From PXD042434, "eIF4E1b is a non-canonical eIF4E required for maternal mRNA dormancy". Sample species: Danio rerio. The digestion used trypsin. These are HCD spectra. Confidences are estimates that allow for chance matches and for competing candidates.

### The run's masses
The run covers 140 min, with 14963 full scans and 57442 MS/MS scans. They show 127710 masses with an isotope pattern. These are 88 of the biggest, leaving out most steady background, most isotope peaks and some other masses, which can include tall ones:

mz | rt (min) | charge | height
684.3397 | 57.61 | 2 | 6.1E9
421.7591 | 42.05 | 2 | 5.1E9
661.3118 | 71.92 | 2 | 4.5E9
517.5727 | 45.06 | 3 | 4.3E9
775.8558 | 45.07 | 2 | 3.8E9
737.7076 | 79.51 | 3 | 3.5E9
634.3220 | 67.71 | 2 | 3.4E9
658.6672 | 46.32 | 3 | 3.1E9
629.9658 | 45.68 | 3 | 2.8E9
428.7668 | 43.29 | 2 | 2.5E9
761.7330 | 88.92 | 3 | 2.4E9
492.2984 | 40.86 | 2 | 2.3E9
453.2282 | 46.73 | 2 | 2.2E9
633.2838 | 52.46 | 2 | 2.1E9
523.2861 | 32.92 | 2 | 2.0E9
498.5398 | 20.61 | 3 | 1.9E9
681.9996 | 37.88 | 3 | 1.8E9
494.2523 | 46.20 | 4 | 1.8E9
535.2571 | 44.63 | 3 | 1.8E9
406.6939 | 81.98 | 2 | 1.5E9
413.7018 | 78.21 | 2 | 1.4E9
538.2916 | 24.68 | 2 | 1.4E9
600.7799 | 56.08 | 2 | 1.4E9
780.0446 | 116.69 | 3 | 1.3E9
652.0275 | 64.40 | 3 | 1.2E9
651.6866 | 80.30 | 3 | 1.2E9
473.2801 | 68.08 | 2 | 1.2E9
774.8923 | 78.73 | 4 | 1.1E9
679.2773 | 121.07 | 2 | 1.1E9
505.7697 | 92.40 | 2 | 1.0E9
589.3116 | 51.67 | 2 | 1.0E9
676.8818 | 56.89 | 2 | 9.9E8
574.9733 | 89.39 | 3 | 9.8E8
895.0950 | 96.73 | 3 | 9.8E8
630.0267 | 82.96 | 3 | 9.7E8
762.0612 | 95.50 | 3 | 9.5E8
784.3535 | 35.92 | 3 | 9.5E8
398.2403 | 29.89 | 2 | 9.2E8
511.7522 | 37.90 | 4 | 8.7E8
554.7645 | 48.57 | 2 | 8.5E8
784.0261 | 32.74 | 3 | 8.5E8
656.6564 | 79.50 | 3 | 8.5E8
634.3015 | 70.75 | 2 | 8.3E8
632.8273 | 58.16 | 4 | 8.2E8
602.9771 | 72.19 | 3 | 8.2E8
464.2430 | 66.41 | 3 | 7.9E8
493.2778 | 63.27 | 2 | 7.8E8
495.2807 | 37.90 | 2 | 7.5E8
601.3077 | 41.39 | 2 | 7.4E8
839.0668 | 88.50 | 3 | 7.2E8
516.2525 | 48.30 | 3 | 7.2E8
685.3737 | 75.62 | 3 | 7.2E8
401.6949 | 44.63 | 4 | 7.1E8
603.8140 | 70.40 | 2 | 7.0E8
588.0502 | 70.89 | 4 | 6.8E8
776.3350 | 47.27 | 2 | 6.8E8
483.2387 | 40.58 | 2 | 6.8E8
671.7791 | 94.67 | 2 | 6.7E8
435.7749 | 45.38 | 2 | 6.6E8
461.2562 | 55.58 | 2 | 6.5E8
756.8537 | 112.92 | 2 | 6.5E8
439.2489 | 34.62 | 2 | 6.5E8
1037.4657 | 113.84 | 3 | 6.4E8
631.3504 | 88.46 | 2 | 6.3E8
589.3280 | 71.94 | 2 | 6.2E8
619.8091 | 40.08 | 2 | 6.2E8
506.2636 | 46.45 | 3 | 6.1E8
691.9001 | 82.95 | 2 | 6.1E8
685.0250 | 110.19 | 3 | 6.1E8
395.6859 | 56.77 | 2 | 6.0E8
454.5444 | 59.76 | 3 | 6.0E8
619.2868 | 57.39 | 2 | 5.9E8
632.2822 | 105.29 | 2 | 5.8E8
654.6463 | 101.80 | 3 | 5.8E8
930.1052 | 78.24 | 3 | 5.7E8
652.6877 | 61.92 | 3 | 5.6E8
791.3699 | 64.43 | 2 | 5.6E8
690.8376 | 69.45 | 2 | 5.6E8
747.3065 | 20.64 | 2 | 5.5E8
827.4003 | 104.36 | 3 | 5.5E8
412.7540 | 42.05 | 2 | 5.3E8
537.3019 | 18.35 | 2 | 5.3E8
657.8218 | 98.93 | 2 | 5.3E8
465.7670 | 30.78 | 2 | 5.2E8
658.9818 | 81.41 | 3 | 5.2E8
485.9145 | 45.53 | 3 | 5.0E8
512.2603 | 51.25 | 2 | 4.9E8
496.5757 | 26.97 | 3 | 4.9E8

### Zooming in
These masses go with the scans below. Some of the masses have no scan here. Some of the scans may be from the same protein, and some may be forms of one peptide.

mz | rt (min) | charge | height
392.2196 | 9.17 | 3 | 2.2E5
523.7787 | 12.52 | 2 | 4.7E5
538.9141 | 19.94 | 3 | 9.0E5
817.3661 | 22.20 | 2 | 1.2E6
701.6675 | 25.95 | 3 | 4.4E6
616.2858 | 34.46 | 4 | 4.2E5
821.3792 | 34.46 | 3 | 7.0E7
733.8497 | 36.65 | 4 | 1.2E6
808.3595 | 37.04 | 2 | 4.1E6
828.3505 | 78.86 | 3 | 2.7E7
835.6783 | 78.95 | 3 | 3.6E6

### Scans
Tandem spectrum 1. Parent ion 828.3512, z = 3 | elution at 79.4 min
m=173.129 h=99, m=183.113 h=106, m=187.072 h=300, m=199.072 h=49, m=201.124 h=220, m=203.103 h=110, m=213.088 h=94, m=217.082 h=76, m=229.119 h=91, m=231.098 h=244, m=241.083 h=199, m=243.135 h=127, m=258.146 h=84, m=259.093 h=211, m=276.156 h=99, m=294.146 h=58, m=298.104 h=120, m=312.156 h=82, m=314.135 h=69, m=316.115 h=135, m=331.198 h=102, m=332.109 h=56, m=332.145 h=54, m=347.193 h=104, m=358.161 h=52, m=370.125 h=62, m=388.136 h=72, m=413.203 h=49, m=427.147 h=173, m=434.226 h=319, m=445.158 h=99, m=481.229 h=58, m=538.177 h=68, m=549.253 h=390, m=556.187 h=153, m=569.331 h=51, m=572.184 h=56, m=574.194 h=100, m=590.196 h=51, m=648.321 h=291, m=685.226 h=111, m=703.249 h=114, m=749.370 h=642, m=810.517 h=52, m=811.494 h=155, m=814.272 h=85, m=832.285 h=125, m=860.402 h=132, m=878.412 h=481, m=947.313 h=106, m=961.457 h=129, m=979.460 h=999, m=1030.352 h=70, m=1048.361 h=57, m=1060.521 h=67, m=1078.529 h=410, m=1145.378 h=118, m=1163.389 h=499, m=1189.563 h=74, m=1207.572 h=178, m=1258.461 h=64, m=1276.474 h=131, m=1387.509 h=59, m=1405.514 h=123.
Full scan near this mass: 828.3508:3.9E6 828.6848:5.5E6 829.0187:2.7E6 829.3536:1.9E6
Interpretation: EEGEEEEDTDLEVTETVDSAEK
How sure: 0.99
Protein: Zygote arrest protein 1 (zar1, Q7T3T8)
Annotation: y2 at 276.156 | y3 at 347.193 | y4 at 434.226 | y5 at 549.253 | y6 at 648.321 | y7 at 749.370 | y8 at 878.412 | y9 at 979.460 | y10 at 1078.529 | y11 at 1207.572 | b2 at 259.093 | b3 at 316.115 | b4 at 445.158 | b6 at 703.249 | b7 at 832.285 | b8 at 947.313 | b9 at 1048.361 | b10 at 1163.389 | b11 at 1276.474 | b12 at 1405.514 | y2-H2O at 258.146 | y8-H2O at 860.402 | y9-H2O at 961.457 | y9-H2O++ at 481.229 | y10-H2O at 1060.521 | y11-H2O at 1189.563 | b2-H2O at 241.083 | b3-H2O at 298.104 | b4-H2O at 427.147 | b5-H2O at 556.187 | b7-H2O at 814.272 | b9-H2O at 1030.352 | b10-H2O at 1145.378 | b11-H2O at 1258.461 | b12-H2O at 1387.509 | a2 at 231.098 | internal VT-CO at 173.129 | internal VT-H2O at 183.113 | internal EG at 187.072 | internal DT-H2O at 199.072 | internal VT at 201.124 | internal DT at 217.082 | internal DL at 229.119 | internal LE at 243.135 | internal TET-H2O at 314.135 | internal DTD at 332.109 | internal TET at 332.145 | internal DLE at 358.161 | internal EEE-H2O at 370.125 | internal EEE at 388.136

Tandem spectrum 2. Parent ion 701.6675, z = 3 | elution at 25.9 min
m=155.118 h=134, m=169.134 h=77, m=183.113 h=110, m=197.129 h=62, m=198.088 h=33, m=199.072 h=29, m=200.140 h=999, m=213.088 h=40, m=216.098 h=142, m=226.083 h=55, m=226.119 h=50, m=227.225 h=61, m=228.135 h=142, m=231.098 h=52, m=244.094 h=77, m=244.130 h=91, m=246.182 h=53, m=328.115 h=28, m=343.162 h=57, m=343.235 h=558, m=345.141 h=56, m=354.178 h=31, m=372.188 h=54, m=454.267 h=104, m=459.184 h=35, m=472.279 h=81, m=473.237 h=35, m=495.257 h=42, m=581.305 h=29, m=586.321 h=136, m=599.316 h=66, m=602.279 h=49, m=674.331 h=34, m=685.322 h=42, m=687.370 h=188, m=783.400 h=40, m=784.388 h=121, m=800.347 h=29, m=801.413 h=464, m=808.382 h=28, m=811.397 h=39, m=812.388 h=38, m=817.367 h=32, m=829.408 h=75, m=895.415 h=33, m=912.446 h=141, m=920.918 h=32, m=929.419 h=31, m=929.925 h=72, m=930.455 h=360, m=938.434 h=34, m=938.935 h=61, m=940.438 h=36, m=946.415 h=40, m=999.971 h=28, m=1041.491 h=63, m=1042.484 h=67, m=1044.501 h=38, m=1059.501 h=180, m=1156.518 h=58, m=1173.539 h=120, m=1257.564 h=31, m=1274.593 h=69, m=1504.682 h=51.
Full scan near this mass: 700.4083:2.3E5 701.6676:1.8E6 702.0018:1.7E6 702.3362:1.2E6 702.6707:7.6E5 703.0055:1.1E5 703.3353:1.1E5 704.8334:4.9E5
Interpretation: NIN[Deamidated]KQTETNEENTNEPVK
How sure: 0.90
Not ruled out: NINKQ[Deamidated]TETNEENTNEPVK, probability 0.05
Protein: Zygote arrest protein 1 (zar1, Q7T3T8)
Annotation under the best match: y2 at 246.182 | y3 at 343.235 | y4 at 472.279 | y5 at 586.321 | y6 at 687.370 | y7 at 801.413 | y9 at 1059.501 | y11 at 1274.593 | y13 at 1504.682 | y16++ at 938.434 | b2 at 228.135 | b3 at 343.162 | b5 at 599.316 | b7 at 829.408 | b8 at 930.455 | b9 at 1044.501 | b10 at 1173.539 | b16++ at 929.419 | y4-H2O at 454.267 | y7-H2O at 783.400 | y7-NH3 at 784.388 | y9-H2O at 1041.491 | y11-NH3 at 1257.564 | y16-NH3++ at 929.925 | b5-H2O at 581.305 | b7-H2O at 811.397 | b7-NH3 at 812.388 | b8-H2O at 912.446 | b10-NH3 at 1156.518 | a2 at 200.140 | internal PV-CO at 169.134 | internal PV at 197.129 | internal TN-H2O at 198.088 | internal TE-H2O at 213.088 | internal TN at 216.098 | internal NE-H2O at 226.083 | internal TE at 231.098 | internal NE at 244.094 | internal N[Deamidated]K at 244.130 | internal ETN at 345.141 | internal N[Deamidated]KQ at 372.188 | internal ENTN at 459.184 | internal N[Deamidated]KQT at 473.237 | y16++ iso1 at 938.935

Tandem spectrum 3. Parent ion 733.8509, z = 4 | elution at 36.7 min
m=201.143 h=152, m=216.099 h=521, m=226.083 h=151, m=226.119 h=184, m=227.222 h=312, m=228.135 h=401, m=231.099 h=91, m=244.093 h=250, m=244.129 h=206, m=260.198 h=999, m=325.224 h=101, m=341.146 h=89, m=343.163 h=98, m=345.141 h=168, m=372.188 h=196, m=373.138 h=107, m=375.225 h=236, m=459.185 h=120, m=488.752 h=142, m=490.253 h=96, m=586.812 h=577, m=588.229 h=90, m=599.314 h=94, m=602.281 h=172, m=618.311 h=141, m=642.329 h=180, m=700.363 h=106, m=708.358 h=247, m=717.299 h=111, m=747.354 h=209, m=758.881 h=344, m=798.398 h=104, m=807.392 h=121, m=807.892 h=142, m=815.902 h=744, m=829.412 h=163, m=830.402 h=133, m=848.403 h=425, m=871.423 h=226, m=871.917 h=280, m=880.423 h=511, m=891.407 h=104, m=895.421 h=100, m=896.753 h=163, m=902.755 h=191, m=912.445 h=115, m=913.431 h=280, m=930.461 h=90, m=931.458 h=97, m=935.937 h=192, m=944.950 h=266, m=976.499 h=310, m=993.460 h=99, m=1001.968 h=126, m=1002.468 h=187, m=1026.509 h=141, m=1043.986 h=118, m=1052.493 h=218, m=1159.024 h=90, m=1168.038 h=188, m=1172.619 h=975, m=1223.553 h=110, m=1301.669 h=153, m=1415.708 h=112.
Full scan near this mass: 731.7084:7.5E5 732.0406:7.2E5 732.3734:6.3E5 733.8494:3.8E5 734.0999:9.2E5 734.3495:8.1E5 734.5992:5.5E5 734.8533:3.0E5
Against scan 2, this peptide measures about 829.39 Da heavier. The peaks in common include that scan's b2, b3, b5, b7 and b8. Shifted by that mass: that scan's y3 to 1172.619 (y10 here), y4 to 1301.669 (y11 here), y5 to 1415.708 (y12 here).
Interpretation: NIN[Deamidated]KQTETNEENTNEPVKTEQDDLK
How sure: 0.90
Not ruled out: NINKQ[Deamidated]TETNEENTNEPVKTEQDDLK, probability 0.05
Protein: Zygote arrest protein 1 (zar1, Q7T3T8)
Annotation under the best match: y2 at 260.198 | y3 at 375.225 | y4 at 490.253 | y5 at 618.311 | y6 at 747.354 | y7 at 848.403 | y8 at 976.499 | y8++ at 488.752 | y10 at 1172.619 | y10++ at 586.812 | y11 at 1301.669 | y12 at 1415.708 | y12++ at 708.358 | y13++ at 758.881 | y14++ at 815.902 | y15++ at 880.423 | y16++ at 944.950 | y17++ at 1001.968 | y18++ at 1052.493 | b2 at 228.135 | b3 at 343.163 | b5 at 599.314 | b6 at 700.363 | b7 at 829.412 | b8 at 930.461 | y11-H2O++ at 642.329 | y14-NH3++ at 807.392 | y15-H2O++ at 871.423 | y15-NH3++ at 871.917 | y16-H2O++ at 935.937 | y17-NH3++ at 993.460 | y18-NH3++ at 1043.986 | y20-NH3++ at 1159.024 | b8-H2O at 912.445 | b8-NH3 at 913.431 | internal TN at 216.099 | internal NE-H2O at 226.083 | internal TE at 231.099 | internal NE at 244.093 | internal N[Deamidated]K at 244.129 | internal PVK at 325.224 | internal NEP at 341.146 | internal ETN at 345.141 | internal N[Deamidated]KQ at 372.188 | internal NEE at 373.138 | internal ENTN at 459.185 | y14-NH3++ iso1 at 807.892 | b8 iso1 at 931.458 | y17++ iso1 at 1002.468

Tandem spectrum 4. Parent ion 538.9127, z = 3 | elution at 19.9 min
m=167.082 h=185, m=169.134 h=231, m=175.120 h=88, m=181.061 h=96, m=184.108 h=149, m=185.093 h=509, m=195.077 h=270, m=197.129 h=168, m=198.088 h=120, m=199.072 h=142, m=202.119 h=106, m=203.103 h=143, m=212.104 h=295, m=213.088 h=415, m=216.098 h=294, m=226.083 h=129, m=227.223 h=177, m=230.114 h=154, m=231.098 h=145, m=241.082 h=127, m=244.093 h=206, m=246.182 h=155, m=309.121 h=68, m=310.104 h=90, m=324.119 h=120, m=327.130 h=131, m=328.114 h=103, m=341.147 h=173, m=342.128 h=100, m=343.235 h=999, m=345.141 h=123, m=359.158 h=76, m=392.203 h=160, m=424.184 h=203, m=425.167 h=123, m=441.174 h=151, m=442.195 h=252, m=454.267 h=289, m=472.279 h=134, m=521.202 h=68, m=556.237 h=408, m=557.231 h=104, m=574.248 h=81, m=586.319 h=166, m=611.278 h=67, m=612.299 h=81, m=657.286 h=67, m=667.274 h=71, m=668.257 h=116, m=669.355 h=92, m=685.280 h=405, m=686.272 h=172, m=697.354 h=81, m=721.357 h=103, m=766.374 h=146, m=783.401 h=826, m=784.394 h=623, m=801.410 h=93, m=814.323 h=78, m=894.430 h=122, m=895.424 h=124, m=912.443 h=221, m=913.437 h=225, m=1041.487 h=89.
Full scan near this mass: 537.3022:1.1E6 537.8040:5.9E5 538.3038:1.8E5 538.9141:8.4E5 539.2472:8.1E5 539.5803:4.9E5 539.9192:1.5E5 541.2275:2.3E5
Relative to scan 2, the neutral mass is about 488.26 Da lighter. The peaks in common include scan 2's y2, y3, y4 and y5.
Interpretation: QTETNEENT[Dehydrated]NEPVK
How sure: 0.75
Not ruled out: QTET[Dehydrated]NEENTNEPVK, probability 0.05; QTETNE[Dehydrated]ENTNEPVK, probability 0.05
Protein: Zygote arrest protein 1 (zar1, Q7T3T8)
Annotation under the best match: y2 at 246.182 | y3 at 343.235 | y4 at 472.279 | y5 at 586.319 | y6 at 669.355 | y7 at 783.401 | y7++ at 392.203 | y8 at 912.443 | y9 at 1041.487 | b2 at 230.114 | b3 at 359.158 | b5 at 574.248 | y4-H2O at 454.267 | y7-NH3 at 766.374 | y8-H2O at 894.430 | y8-NH3 at 895.424 | b2-H2O at 212.104 | b2-NH3 at 213.088 | b3-H2O at 341.147 | b3-NH3 at 342.128 | b4-H2O at 442.195 | b5-H2O at 556.237 | b6-H2O at 685.280 | b7-H2O at 814.323 | a2 at 202.119 | internal PV-CO at 169.134 | internal PV at 197.129 | internal NT[Dehydrated] at 198.088 | internal TE-CO at 203.103 | internal TN at 216.098 | internal NE-H2O at 226.083 | internal TE at 231.098 | internal NE at 244.093 | internal ENT[Dehydrated]-H2O at 309.121 | internal ENT[Dehydrated] at 327.130 | internal ETN at 345.141 | internal T[Dehydrated]NEP at 424.184 | internal ENT[Dehydrated]N at 441.174

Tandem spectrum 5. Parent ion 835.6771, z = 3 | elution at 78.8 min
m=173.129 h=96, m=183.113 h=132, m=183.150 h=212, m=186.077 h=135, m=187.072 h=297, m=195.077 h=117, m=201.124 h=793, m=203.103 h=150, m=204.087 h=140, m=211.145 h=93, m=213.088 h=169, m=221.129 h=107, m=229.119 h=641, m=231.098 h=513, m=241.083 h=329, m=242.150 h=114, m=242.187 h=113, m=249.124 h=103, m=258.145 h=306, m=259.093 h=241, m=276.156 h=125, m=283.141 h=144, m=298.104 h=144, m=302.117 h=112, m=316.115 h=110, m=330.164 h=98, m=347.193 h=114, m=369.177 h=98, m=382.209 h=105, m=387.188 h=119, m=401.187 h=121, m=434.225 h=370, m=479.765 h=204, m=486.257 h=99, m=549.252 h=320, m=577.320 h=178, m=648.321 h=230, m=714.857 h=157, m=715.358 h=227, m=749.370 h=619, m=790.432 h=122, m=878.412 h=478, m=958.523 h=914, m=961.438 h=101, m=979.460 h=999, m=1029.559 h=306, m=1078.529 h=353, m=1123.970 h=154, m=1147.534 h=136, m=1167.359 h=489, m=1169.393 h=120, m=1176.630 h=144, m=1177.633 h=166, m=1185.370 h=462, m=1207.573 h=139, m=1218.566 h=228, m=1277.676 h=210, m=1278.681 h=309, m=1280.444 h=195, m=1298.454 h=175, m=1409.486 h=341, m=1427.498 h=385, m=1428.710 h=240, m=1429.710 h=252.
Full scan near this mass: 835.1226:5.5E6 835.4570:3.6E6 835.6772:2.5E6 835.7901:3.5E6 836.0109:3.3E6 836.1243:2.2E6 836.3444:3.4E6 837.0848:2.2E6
Compared with scan 1, this peptide measures about 21.98 Da heavier. The peaks in common include that scan's y4, y5, y6, y7, y8, y9, y10 and y11. Shifted by that mass: scan 1's b10 to 1185.370, b11 to 1298.454, b12 to 1427.498.
Interpretation: EEGEEEEDTDLEVTETVDSAEK and a sodium ion in place of a proton (+21.982 Da), position not fixed by the fragments
How sure: 0.90
Protein: Zygote arrest protein 1 (zar1, Q7T3T8)
Annotation: y2 at 276.156 | y3 at 347.193 | y4 at 434.225 | y5 at 549.252 | y6 at 648.321 | y7 at 749.370 | y8 at 878.412 | y9 at 979.460 | y10 at 1078.529 | y11 at 1207.573 | y20++ at 1123.970 | b2 at 259.093 | b3 at 316.115 | b10 at 1185.370 | b11 at 1298.454 | b12 at 1427.498 | y2-H2O at 258.145 | y3-NH3 at 330.164 | b2-H2O at 241.083 | b3-H2O at 298.104 | b10-H2O at 1167.359 | b11-H2O at 1280.444 | b12-H2O at 1409.486 | a2 at 231.098 | internal VT-CO at 173.129 | internal VT-H2O at 183.113 | internal EG at 187.072 | internal VT at 201.124 | internal DL at 229.119

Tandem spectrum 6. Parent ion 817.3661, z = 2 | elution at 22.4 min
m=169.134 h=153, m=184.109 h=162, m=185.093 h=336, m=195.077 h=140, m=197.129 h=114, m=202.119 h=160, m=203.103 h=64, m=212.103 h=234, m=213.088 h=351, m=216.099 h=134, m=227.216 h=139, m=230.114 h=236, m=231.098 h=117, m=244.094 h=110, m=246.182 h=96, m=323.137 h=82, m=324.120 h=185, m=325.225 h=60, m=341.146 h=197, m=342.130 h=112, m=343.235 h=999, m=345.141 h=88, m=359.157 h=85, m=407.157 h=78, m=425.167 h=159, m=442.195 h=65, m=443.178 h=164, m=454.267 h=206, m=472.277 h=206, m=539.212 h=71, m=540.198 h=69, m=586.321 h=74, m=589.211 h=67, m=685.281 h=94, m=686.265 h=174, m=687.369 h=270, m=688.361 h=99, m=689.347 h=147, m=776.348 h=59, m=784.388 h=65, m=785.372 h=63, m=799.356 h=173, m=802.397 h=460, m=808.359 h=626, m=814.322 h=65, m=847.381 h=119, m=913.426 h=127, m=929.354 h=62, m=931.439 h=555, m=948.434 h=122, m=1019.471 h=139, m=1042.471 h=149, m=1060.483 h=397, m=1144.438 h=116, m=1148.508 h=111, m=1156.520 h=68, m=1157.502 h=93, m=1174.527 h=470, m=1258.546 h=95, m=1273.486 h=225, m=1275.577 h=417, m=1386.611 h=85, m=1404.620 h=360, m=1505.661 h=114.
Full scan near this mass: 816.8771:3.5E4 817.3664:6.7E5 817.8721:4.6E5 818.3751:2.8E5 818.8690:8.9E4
Against scan 2, the neutral mass is about 469.26 Da lighter. Recurring here: scan 2's y2, y3, y4, y5 and y6.
Interpretation: QTETNEEN[Deamidated]TNEPVK
How sure: 0.95
Protein: Zygote arrest protein 1 (zar1, Q7T3T8)
Annotation: y2 at 246.182 | y3 at 343.235 | y4 at 472.277 | y5 at 586.321 | y6 at 687.369 | y7 at 802.397 | y8 at 931.439 | y9 at 1060.483 | y10 at 1174.527 | y11 at 1275.577 | y12 at 1404.620 | y13 at 1505.661 | b2 at 230.114 | b3 at 359.157 | y3-H2O at 325.225 | y4-H2O at 454.267 | y7-H2O at 784.388 | y7-NH3 at 785.372 | y8-H2O at 913.426 | y9-H2O at 1042.471 | y10-H2O at 1156.520 | y10-NH3 at 1157.502 | y11-NH3 at 1258.546 | y12-H2O at 1386.611 | b2-H2O at 212.103 | b2-NH3 at 213.088 | b3-H2O at 341.146 | b3-NH3 at 342.130 | b4-H2O at 442.195 | b4-NH3 at 443.178 | b6-H2O at 685.281 | b6-NH3 at 686.265 | b7-H2O at 814.322 | b8-H2O at 929.354 | b10-H2O at 1144.438 | b11-H2O at 1273.486 | a2 at 202.119 | precursor-H2O++ at 808.359 | internal PV-CO at 169.134 | internal PV at 197.129 | internal TE-CO at 203.103 | internal TN at 216.099 | internal TE at 231.098 | internal NE at 244.094 | internal ETN at 345.141

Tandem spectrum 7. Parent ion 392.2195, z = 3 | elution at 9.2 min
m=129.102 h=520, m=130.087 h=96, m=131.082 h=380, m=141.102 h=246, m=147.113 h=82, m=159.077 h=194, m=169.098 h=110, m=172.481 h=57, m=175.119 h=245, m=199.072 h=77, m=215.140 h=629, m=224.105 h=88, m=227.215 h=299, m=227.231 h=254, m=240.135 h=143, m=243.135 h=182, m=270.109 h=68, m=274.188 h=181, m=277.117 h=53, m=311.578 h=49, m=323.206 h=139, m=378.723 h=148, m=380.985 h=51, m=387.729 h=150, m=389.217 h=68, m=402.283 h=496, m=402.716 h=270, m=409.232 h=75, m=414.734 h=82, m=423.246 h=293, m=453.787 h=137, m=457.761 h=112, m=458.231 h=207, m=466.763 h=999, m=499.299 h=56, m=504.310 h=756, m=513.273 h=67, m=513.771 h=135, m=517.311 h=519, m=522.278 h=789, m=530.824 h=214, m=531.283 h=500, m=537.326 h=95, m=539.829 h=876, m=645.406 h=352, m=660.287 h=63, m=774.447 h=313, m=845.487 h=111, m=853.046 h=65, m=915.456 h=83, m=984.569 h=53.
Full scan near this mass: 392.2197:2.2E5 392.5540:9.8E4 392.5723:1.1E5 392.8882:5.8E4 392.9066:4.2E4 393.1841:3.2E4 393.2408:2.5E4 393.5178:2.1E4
Interpretation: LESAEKDVRK
How sure: 0.99
Protein: Zygote arrest protein 1 (zar1, Q7T3T8) (or a close relative)
Annotation: y1 at 147.113 | y3 at 402.283 | y4 at 517.311 | y5 at 645.406 | y5++ at 323.206 | y6 at 774.447 | y6++ at 387.729 | y7 at 845.487 | y7++ at 423.246 | y8++ at 466.763 | y9++ at 531.283 | b2 at 243.135 | y1-H2O at 129.102 | y1-NH3 at 130.087 | y4-H2O at 499.299 | y6-H2O++ at 378.723 | y7-NH3++ at 414.734 | y8-H2O++ at 457.761 | y9-H2O++ at 522.278 | a2 at 215.140 | internal SA-CO at 131.082 | internal SA at 159.077

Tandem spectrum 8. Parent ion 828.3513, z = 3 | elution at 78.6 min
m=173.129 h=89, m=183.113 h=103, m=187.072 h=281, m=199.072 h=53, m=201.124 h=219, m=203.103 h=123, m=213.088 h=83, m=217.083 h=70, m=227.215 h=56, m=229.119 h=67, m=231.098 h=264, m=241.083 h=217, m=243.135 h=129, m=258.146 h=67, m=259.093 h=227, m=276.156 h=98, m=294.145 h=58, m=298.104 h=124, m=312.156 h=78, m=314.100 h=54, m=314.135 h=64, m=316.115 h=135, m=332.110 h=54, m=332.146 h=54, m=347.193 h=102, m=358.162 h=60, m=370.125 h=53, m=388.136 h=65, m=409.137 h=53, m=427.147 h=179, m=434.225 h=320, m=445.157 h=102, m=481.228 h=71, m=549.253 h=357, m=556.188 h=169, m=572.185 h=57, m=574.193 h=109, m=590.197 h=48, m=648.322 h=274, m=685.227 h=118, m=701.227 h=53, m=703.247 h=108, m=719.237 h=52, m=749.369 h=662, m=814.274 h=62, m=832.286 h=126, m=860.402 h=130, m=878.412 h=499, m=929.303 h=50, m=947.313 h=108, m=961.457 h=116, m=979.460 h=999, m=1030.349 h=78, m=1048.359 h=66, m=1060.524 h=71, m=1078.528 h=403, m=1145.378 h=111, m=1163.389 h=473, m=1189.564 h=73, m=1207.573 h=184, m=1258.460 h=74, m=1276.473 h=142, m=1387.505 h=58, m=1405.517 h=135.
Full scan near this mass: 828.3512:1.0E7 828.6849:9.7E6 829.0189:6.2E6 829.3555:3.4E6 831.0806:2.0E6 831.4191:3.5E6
The same precursor as scan 1. The peaks in common include scan 1's y4, y5, y6, y7, y8, y9, y10 and y11.
Interpretation: EEGEEEEDTDLEVTETVDSAEK
How sure: 0.99
Protein: Zygote arrest protein 1 (zar1, Q7T3T8)
Annotation: y2 at 276.156 | y3 at 347.193 | y4 at 434.225 | y5 at 549.253 | y6 at 648.322 | y7 at 749.369 | y8 at 878.412 | y9 at 979.460 | y10 at 1078.528 | y11 at 1207.573 | b2 at 259.093 | b3 at 316.115 | b4 at 445.157 | b6 at 703.247 | b7 at 832.286 | b8 at 947.313 | b9 at 1048.359 | b10 at 1163.389 | b11 at 1276.473 | b12 at 1405.517 | y2-H2O at 258.146 | y8-H2O at 860.402 | y9-H2O at 961.457 | y9-H2O++ at 481.228 | y10-H2O at 1060.524 | y11-H2O at 1189.564 | b2-H2O at 241.083 | b3-H2O at 298.104 | b4-H2O at 427.147 | b5-H2O at 556.188 | b6-H2O at 685.227 | b7-H2O at 814.274 | b8-H2O at 929.303 | b9-H2O at 1030.349 | b10-H2O at 1145.378 | b11-H2O at 1258.460 | b12-H2O at 1387.505 | a2 at 231.098 | internal VT-CO at 173.129 | internal VT-H2O at 183.113 | internal EG at 187.072 | internal DT-H2O at 199.072 | internal VT at 201.124 | internal DT at 217.083 | internal DL at 229.119 | internal LE at 243.135 | internal DTD-H2O at 314.100 | internal TET-H2O at 314.135 | internal DTD at 332.110 | internal TET at 332.146 | internal DLE at 358.162 | internal EEE-H2O at 370.125 | internal EEE at 388.136

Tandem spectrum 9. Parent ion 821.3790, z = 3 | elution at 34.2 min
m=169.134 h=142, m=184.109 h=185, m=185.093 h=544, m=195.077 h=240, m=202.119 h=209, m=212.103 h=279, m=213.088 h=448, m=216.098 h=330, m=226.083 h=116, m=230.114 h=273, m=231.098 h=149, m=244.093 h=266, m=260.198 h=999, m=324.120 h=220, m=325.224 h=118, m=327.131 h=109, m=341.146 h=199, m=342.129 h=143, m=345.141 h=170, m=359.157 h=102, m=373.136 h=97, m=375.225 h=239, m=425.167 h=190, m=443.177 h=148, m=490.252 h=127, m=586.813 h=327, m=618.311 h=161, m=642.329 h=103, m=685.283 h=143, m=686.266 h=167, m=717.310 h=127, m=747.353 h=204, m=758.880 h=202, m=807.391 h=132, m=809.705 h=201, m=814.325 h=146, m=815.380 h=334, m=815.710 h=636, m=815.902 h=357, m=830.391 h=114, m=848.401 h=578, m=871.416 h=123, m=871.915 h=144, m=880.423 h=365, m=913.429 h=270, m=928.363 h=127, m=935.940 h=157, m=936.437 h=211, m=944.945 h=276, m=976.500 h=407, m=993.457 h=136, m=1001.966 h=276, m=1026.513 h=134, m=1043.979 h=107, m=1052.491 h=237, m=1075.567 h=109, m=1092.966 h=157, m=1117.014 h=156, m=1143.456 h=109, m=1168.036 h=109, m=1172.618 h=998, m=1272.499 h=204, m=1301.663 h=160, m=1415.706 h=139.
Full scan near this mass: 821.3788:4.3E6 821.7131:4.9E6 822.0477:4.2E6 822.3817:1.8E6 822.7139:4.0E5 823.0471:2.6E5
Relative to scan 3, the neutral mass is about 470.26 Da lighter. The peaks in common include that scan's y11, y12, y13++, y14++, y15++, y16++, y17++ and y18++. Moved by the same mass: that scan's b7 to 359.157 (b3 here).
Interpretation: QTETNEENTNEPVKTEQDDLK
How sure: 0.99
Protein: Zygote arrest protein 1 (zar1, Q7T3T8)
Annotation: y2 at 260.198 | y3 at 375.225 | y4 at 490.252 | y5 at 618.311 | y6 at 747.353 | y7 at 848.401 | y8 at 976.500 | y9 at 1075.567 | y10 at 1172.618 | y10++ at 586.813 | y11 at 1301.663 | y12 at 1415.706 | y13++ at 758.880 | y14++ at 815.902 | y15++ at 880.423 | y16++ at 944.945 | y17++ at 1001.966 | y18++ at 1052.491 | y19++ at 1117.014 | b2 at 230.114 | b3 at 359.157 | y7-H2O at 830.391 | y11-H2O++ at 642.329 | y14-NH3++ at 807.391 | y15-H2O++ at 871.416 | y15-NH3++ at 871.915 | y16-H2O++ at 935.940 | y16-NH3++ at 936.437 | y17-NH3++ at 993.457 | y18-NH3++ at 1043.979 | b2-H2O at 212.103 | b2-NH3 at 213.088 | b3-H2O at 341.146 | b3-NH3 at 342.129 | b4-NH3 at 443.177 | b6-H2O at 685.283 | b6-NH3 at 686.266 | b7-H2O at 814.325 | b8-H2O at 928.363 | b10-H2O at 1143.456 | b11-H2O at 1272.499 | b19-H2O++ at 1092.966 | a2 at 202.119 | precursor-H2O+++ at 815.380 | precursor-NH3+++ at 815.710 | internal TN at 216.098 | internal NE-H2O at 226.083 | internal TE at 231.098 | internal NE at 244.093 | internal PVK at 325.224 | internal ETN-H2O at 327.131 | internal ETN at 345.141 | internal NEE at 373.136

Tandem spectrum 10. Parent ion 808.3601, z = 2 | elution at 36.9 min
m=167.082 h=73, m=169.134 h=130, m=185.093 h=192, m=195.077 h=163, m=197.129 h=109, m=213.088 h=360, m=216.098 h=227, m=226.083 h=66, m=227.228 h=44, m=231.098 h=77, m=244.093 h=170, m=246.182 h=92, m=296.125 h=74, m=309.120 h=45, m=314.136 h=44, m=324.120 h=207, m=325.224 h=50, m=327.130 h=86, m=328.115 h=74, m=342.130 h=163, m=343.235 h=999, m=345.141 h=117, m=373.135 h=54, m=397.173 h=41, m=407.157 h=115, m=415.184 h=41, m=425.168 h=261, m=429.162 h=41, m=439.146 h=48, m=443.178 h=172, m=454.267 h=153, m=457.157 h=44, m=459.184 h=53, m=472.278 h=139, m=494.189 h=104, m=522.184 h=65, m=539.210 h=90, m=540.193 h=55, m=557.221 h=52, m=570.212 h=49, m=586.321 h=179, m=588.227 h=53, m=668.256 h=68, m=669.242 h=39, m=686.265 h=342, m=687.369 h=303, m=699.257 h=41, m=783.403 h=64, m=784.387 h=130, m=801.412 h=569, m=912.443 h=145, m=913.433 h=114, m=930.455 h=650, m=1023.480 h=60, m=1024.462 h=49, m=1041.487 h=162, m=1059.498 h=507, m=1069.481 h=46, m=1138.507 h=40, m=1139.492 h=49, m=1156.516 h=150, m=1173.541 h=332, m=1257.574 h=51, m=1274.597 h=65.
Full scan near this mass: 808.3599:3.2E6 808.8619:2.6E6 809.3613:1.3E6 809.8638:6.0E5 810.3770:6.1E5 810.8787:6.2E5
Against scan 6, the neutral mass is about 18.01 Da lighter. Recurring here: that scan's y2, y3, y4, y5 and y6.
Interpretation: [Gln->pyro-Glu]-QTETNEENTNEPVK
How sure: 0.99
Protein: Zygote arrest protein 1 (zar1, Q7T3T8)
Annotation: y2 at 246.182 | y3 at 343.235 | y4 at 472.278 | y5 at 586.321 | y6 at 687.369 | y7 at 801.412 | y8 at 930.455 | y9 at 1059.498 | y10 at 1173.541 | y11 at 1274.597 | b2 at 213.088 | b3 at 342.130 | b4 at 443.178 | b5 at 557.221 | b6 at 686.265 | y3-H2O at 325.224 | y4-H2O at 454.267 | y7-H2O at 783.403 | y7-NH3 at 784.387 | y8-H2O at 912.443 | y8-NH3 at 913.433 | y9-H2O at 1041.487 | y10-NH3 at 1156.516 | y11-NH3 at 1257.574 | b2-H2O at 195.077 | b3-H2O at 324.120 | b4-H2O at 425.168 | b5-H2O at 539.210 | b5-NH3 at 540.193 | b6-H2O at 668.256 | b6-NH3 at 669.242 | a2 at 185.093 | a3 at 314.136 | a4 at 415.184 | internal PV-CO at 169.134 | internal PV at 197.129 | internal TN at 216.098 | internal NE-H2O at 226.083 | internal TE at 231.098 | internal NE at 244.093 | internal ETN-H2O at 327.130 | internal ETN at 345.141 | internal NEE at 373.135 | internal ENTN at 459.184

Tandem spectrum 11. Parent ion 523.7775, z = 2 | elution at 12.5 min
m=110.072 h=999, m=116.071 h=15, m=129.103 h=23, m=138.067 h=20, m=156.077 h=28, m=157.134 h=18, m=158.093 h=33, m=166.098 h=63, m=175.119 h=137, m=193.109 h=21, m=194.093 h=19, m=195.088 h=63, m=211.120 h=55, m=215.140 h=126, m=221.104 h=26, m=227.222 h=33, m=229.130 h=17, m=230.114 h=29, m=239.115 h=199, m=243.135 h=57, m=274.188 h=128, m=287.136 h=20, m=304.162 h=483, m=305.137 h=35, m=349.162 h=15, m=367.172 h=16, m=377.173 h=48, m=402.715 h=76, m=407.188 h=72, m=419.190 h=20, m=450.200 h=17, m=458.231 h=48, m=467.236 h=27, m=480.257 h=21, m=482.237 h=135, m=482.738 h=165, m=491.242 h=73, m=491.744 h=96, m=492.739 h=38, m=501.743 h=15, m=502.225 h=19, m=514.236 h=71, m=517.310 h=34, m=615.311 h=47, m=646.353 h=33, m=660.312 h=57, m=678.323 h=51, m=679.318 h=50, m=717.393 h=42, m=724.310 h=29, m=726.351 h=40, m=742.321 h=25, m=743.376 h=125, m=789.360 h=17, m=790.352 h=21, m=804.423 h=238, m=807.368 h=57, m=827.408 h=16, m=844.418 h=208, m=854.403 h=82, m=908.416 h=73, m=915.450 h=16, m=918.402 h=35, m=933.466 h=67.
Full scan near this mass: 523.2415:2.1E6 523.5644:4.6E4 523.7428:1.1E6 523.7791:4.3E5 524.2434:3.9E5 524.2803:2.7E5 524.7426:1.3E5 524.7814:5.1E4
Compared with scan 7, this peptide measures about 128.10 Da lighter. Shared peaks include that scan's b2. Moved by the same mass, divided by the ion's charge: scan 7's y3 to 274.188 (y2 here), y5 to 517.310 (y4 here), y6 to 646.353 (y5 here), y7 to 717.393 (y6 here), y8++ to 402.715 (y7++ here).
Interpretation: LESAEKDVR
How sure: 0.99
Protein: Zygote arrest protein 1 (zar1, Q7T3T8) (or a close relative)
Annotation: y1 at 175.119 | y2 at 274.188 | y4 at 517.310 | y5 at 646.353 | y6 at 717.393 | y7 at 804.423 | y7++ at 402.715 | y8 at 933.466 | y8++ at 467.236 | b2 at 243.135 | y1-NH3 at 158.093 | y8-H2O at 915.450 | y8-H2O++ at 458.231 | a2 at 215.140
Likely interfering peptide: HTQLM[Oxidation]DER, 2+, precursor 523.24. Ions: b2 at 239.115 | y2 at 304.162 | b3 at 367.172 | y3 at 419.190 | b4 at 480.257 | b6 at 742.321 | y6 at 807.368 | y7 at 908.416

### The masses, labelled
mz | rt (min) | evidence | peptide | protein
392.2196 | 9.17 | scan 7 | LESAEKDVRK | zar1 (or a close relative)
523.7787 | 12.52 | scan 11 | LESAEKDVR | zar1 (or a close relative)
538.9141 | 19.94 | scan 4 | QTETNEENT[Dehydrated]NEPVK (site uncertain) | zar1
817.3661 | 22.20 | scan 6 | QTETNEEN[Deamidated]TNEPVK | zar1
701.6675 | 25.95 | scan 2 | NIN[Deamidated]KQTETNEENTNEPVK (site uncertain) | zar1
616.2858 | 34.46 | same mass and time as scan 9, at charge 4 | QTETNEENTNEPVKTEQDDLK | zar1
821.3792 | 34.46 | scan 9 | QTETNEENTNEPVKTEQDDLK | zar1
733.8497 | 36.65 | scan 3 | NIN[Deamidated]KQTETNEENTNEPVKTEQDDLK (site uncertain) | zar1
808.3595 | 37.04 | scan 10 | [Gln->pyro-Glu]-QTETNEENTNEPVK | zar1
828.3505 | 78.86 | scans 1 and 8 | EEGEEEEDTDLEVTETVDSAEK | zar1
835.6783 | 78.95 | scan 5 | EEGEEEEDTDLEVTETVDSAEK, carrying a sodium ion in place of a proton (+21.982 Da) at an undetermined site | zar1

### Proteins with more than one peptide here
- Scans 1, 2, 3, 4, 5, 6, 7, 8, 9, 10 and 11: 7 peptides of Zygote arrest protein 1 (zar1, Q7T3T8). These scans cover residues 148-179 and 194-218 of its 329 residues. 2 of the peptides could also come from a close relative.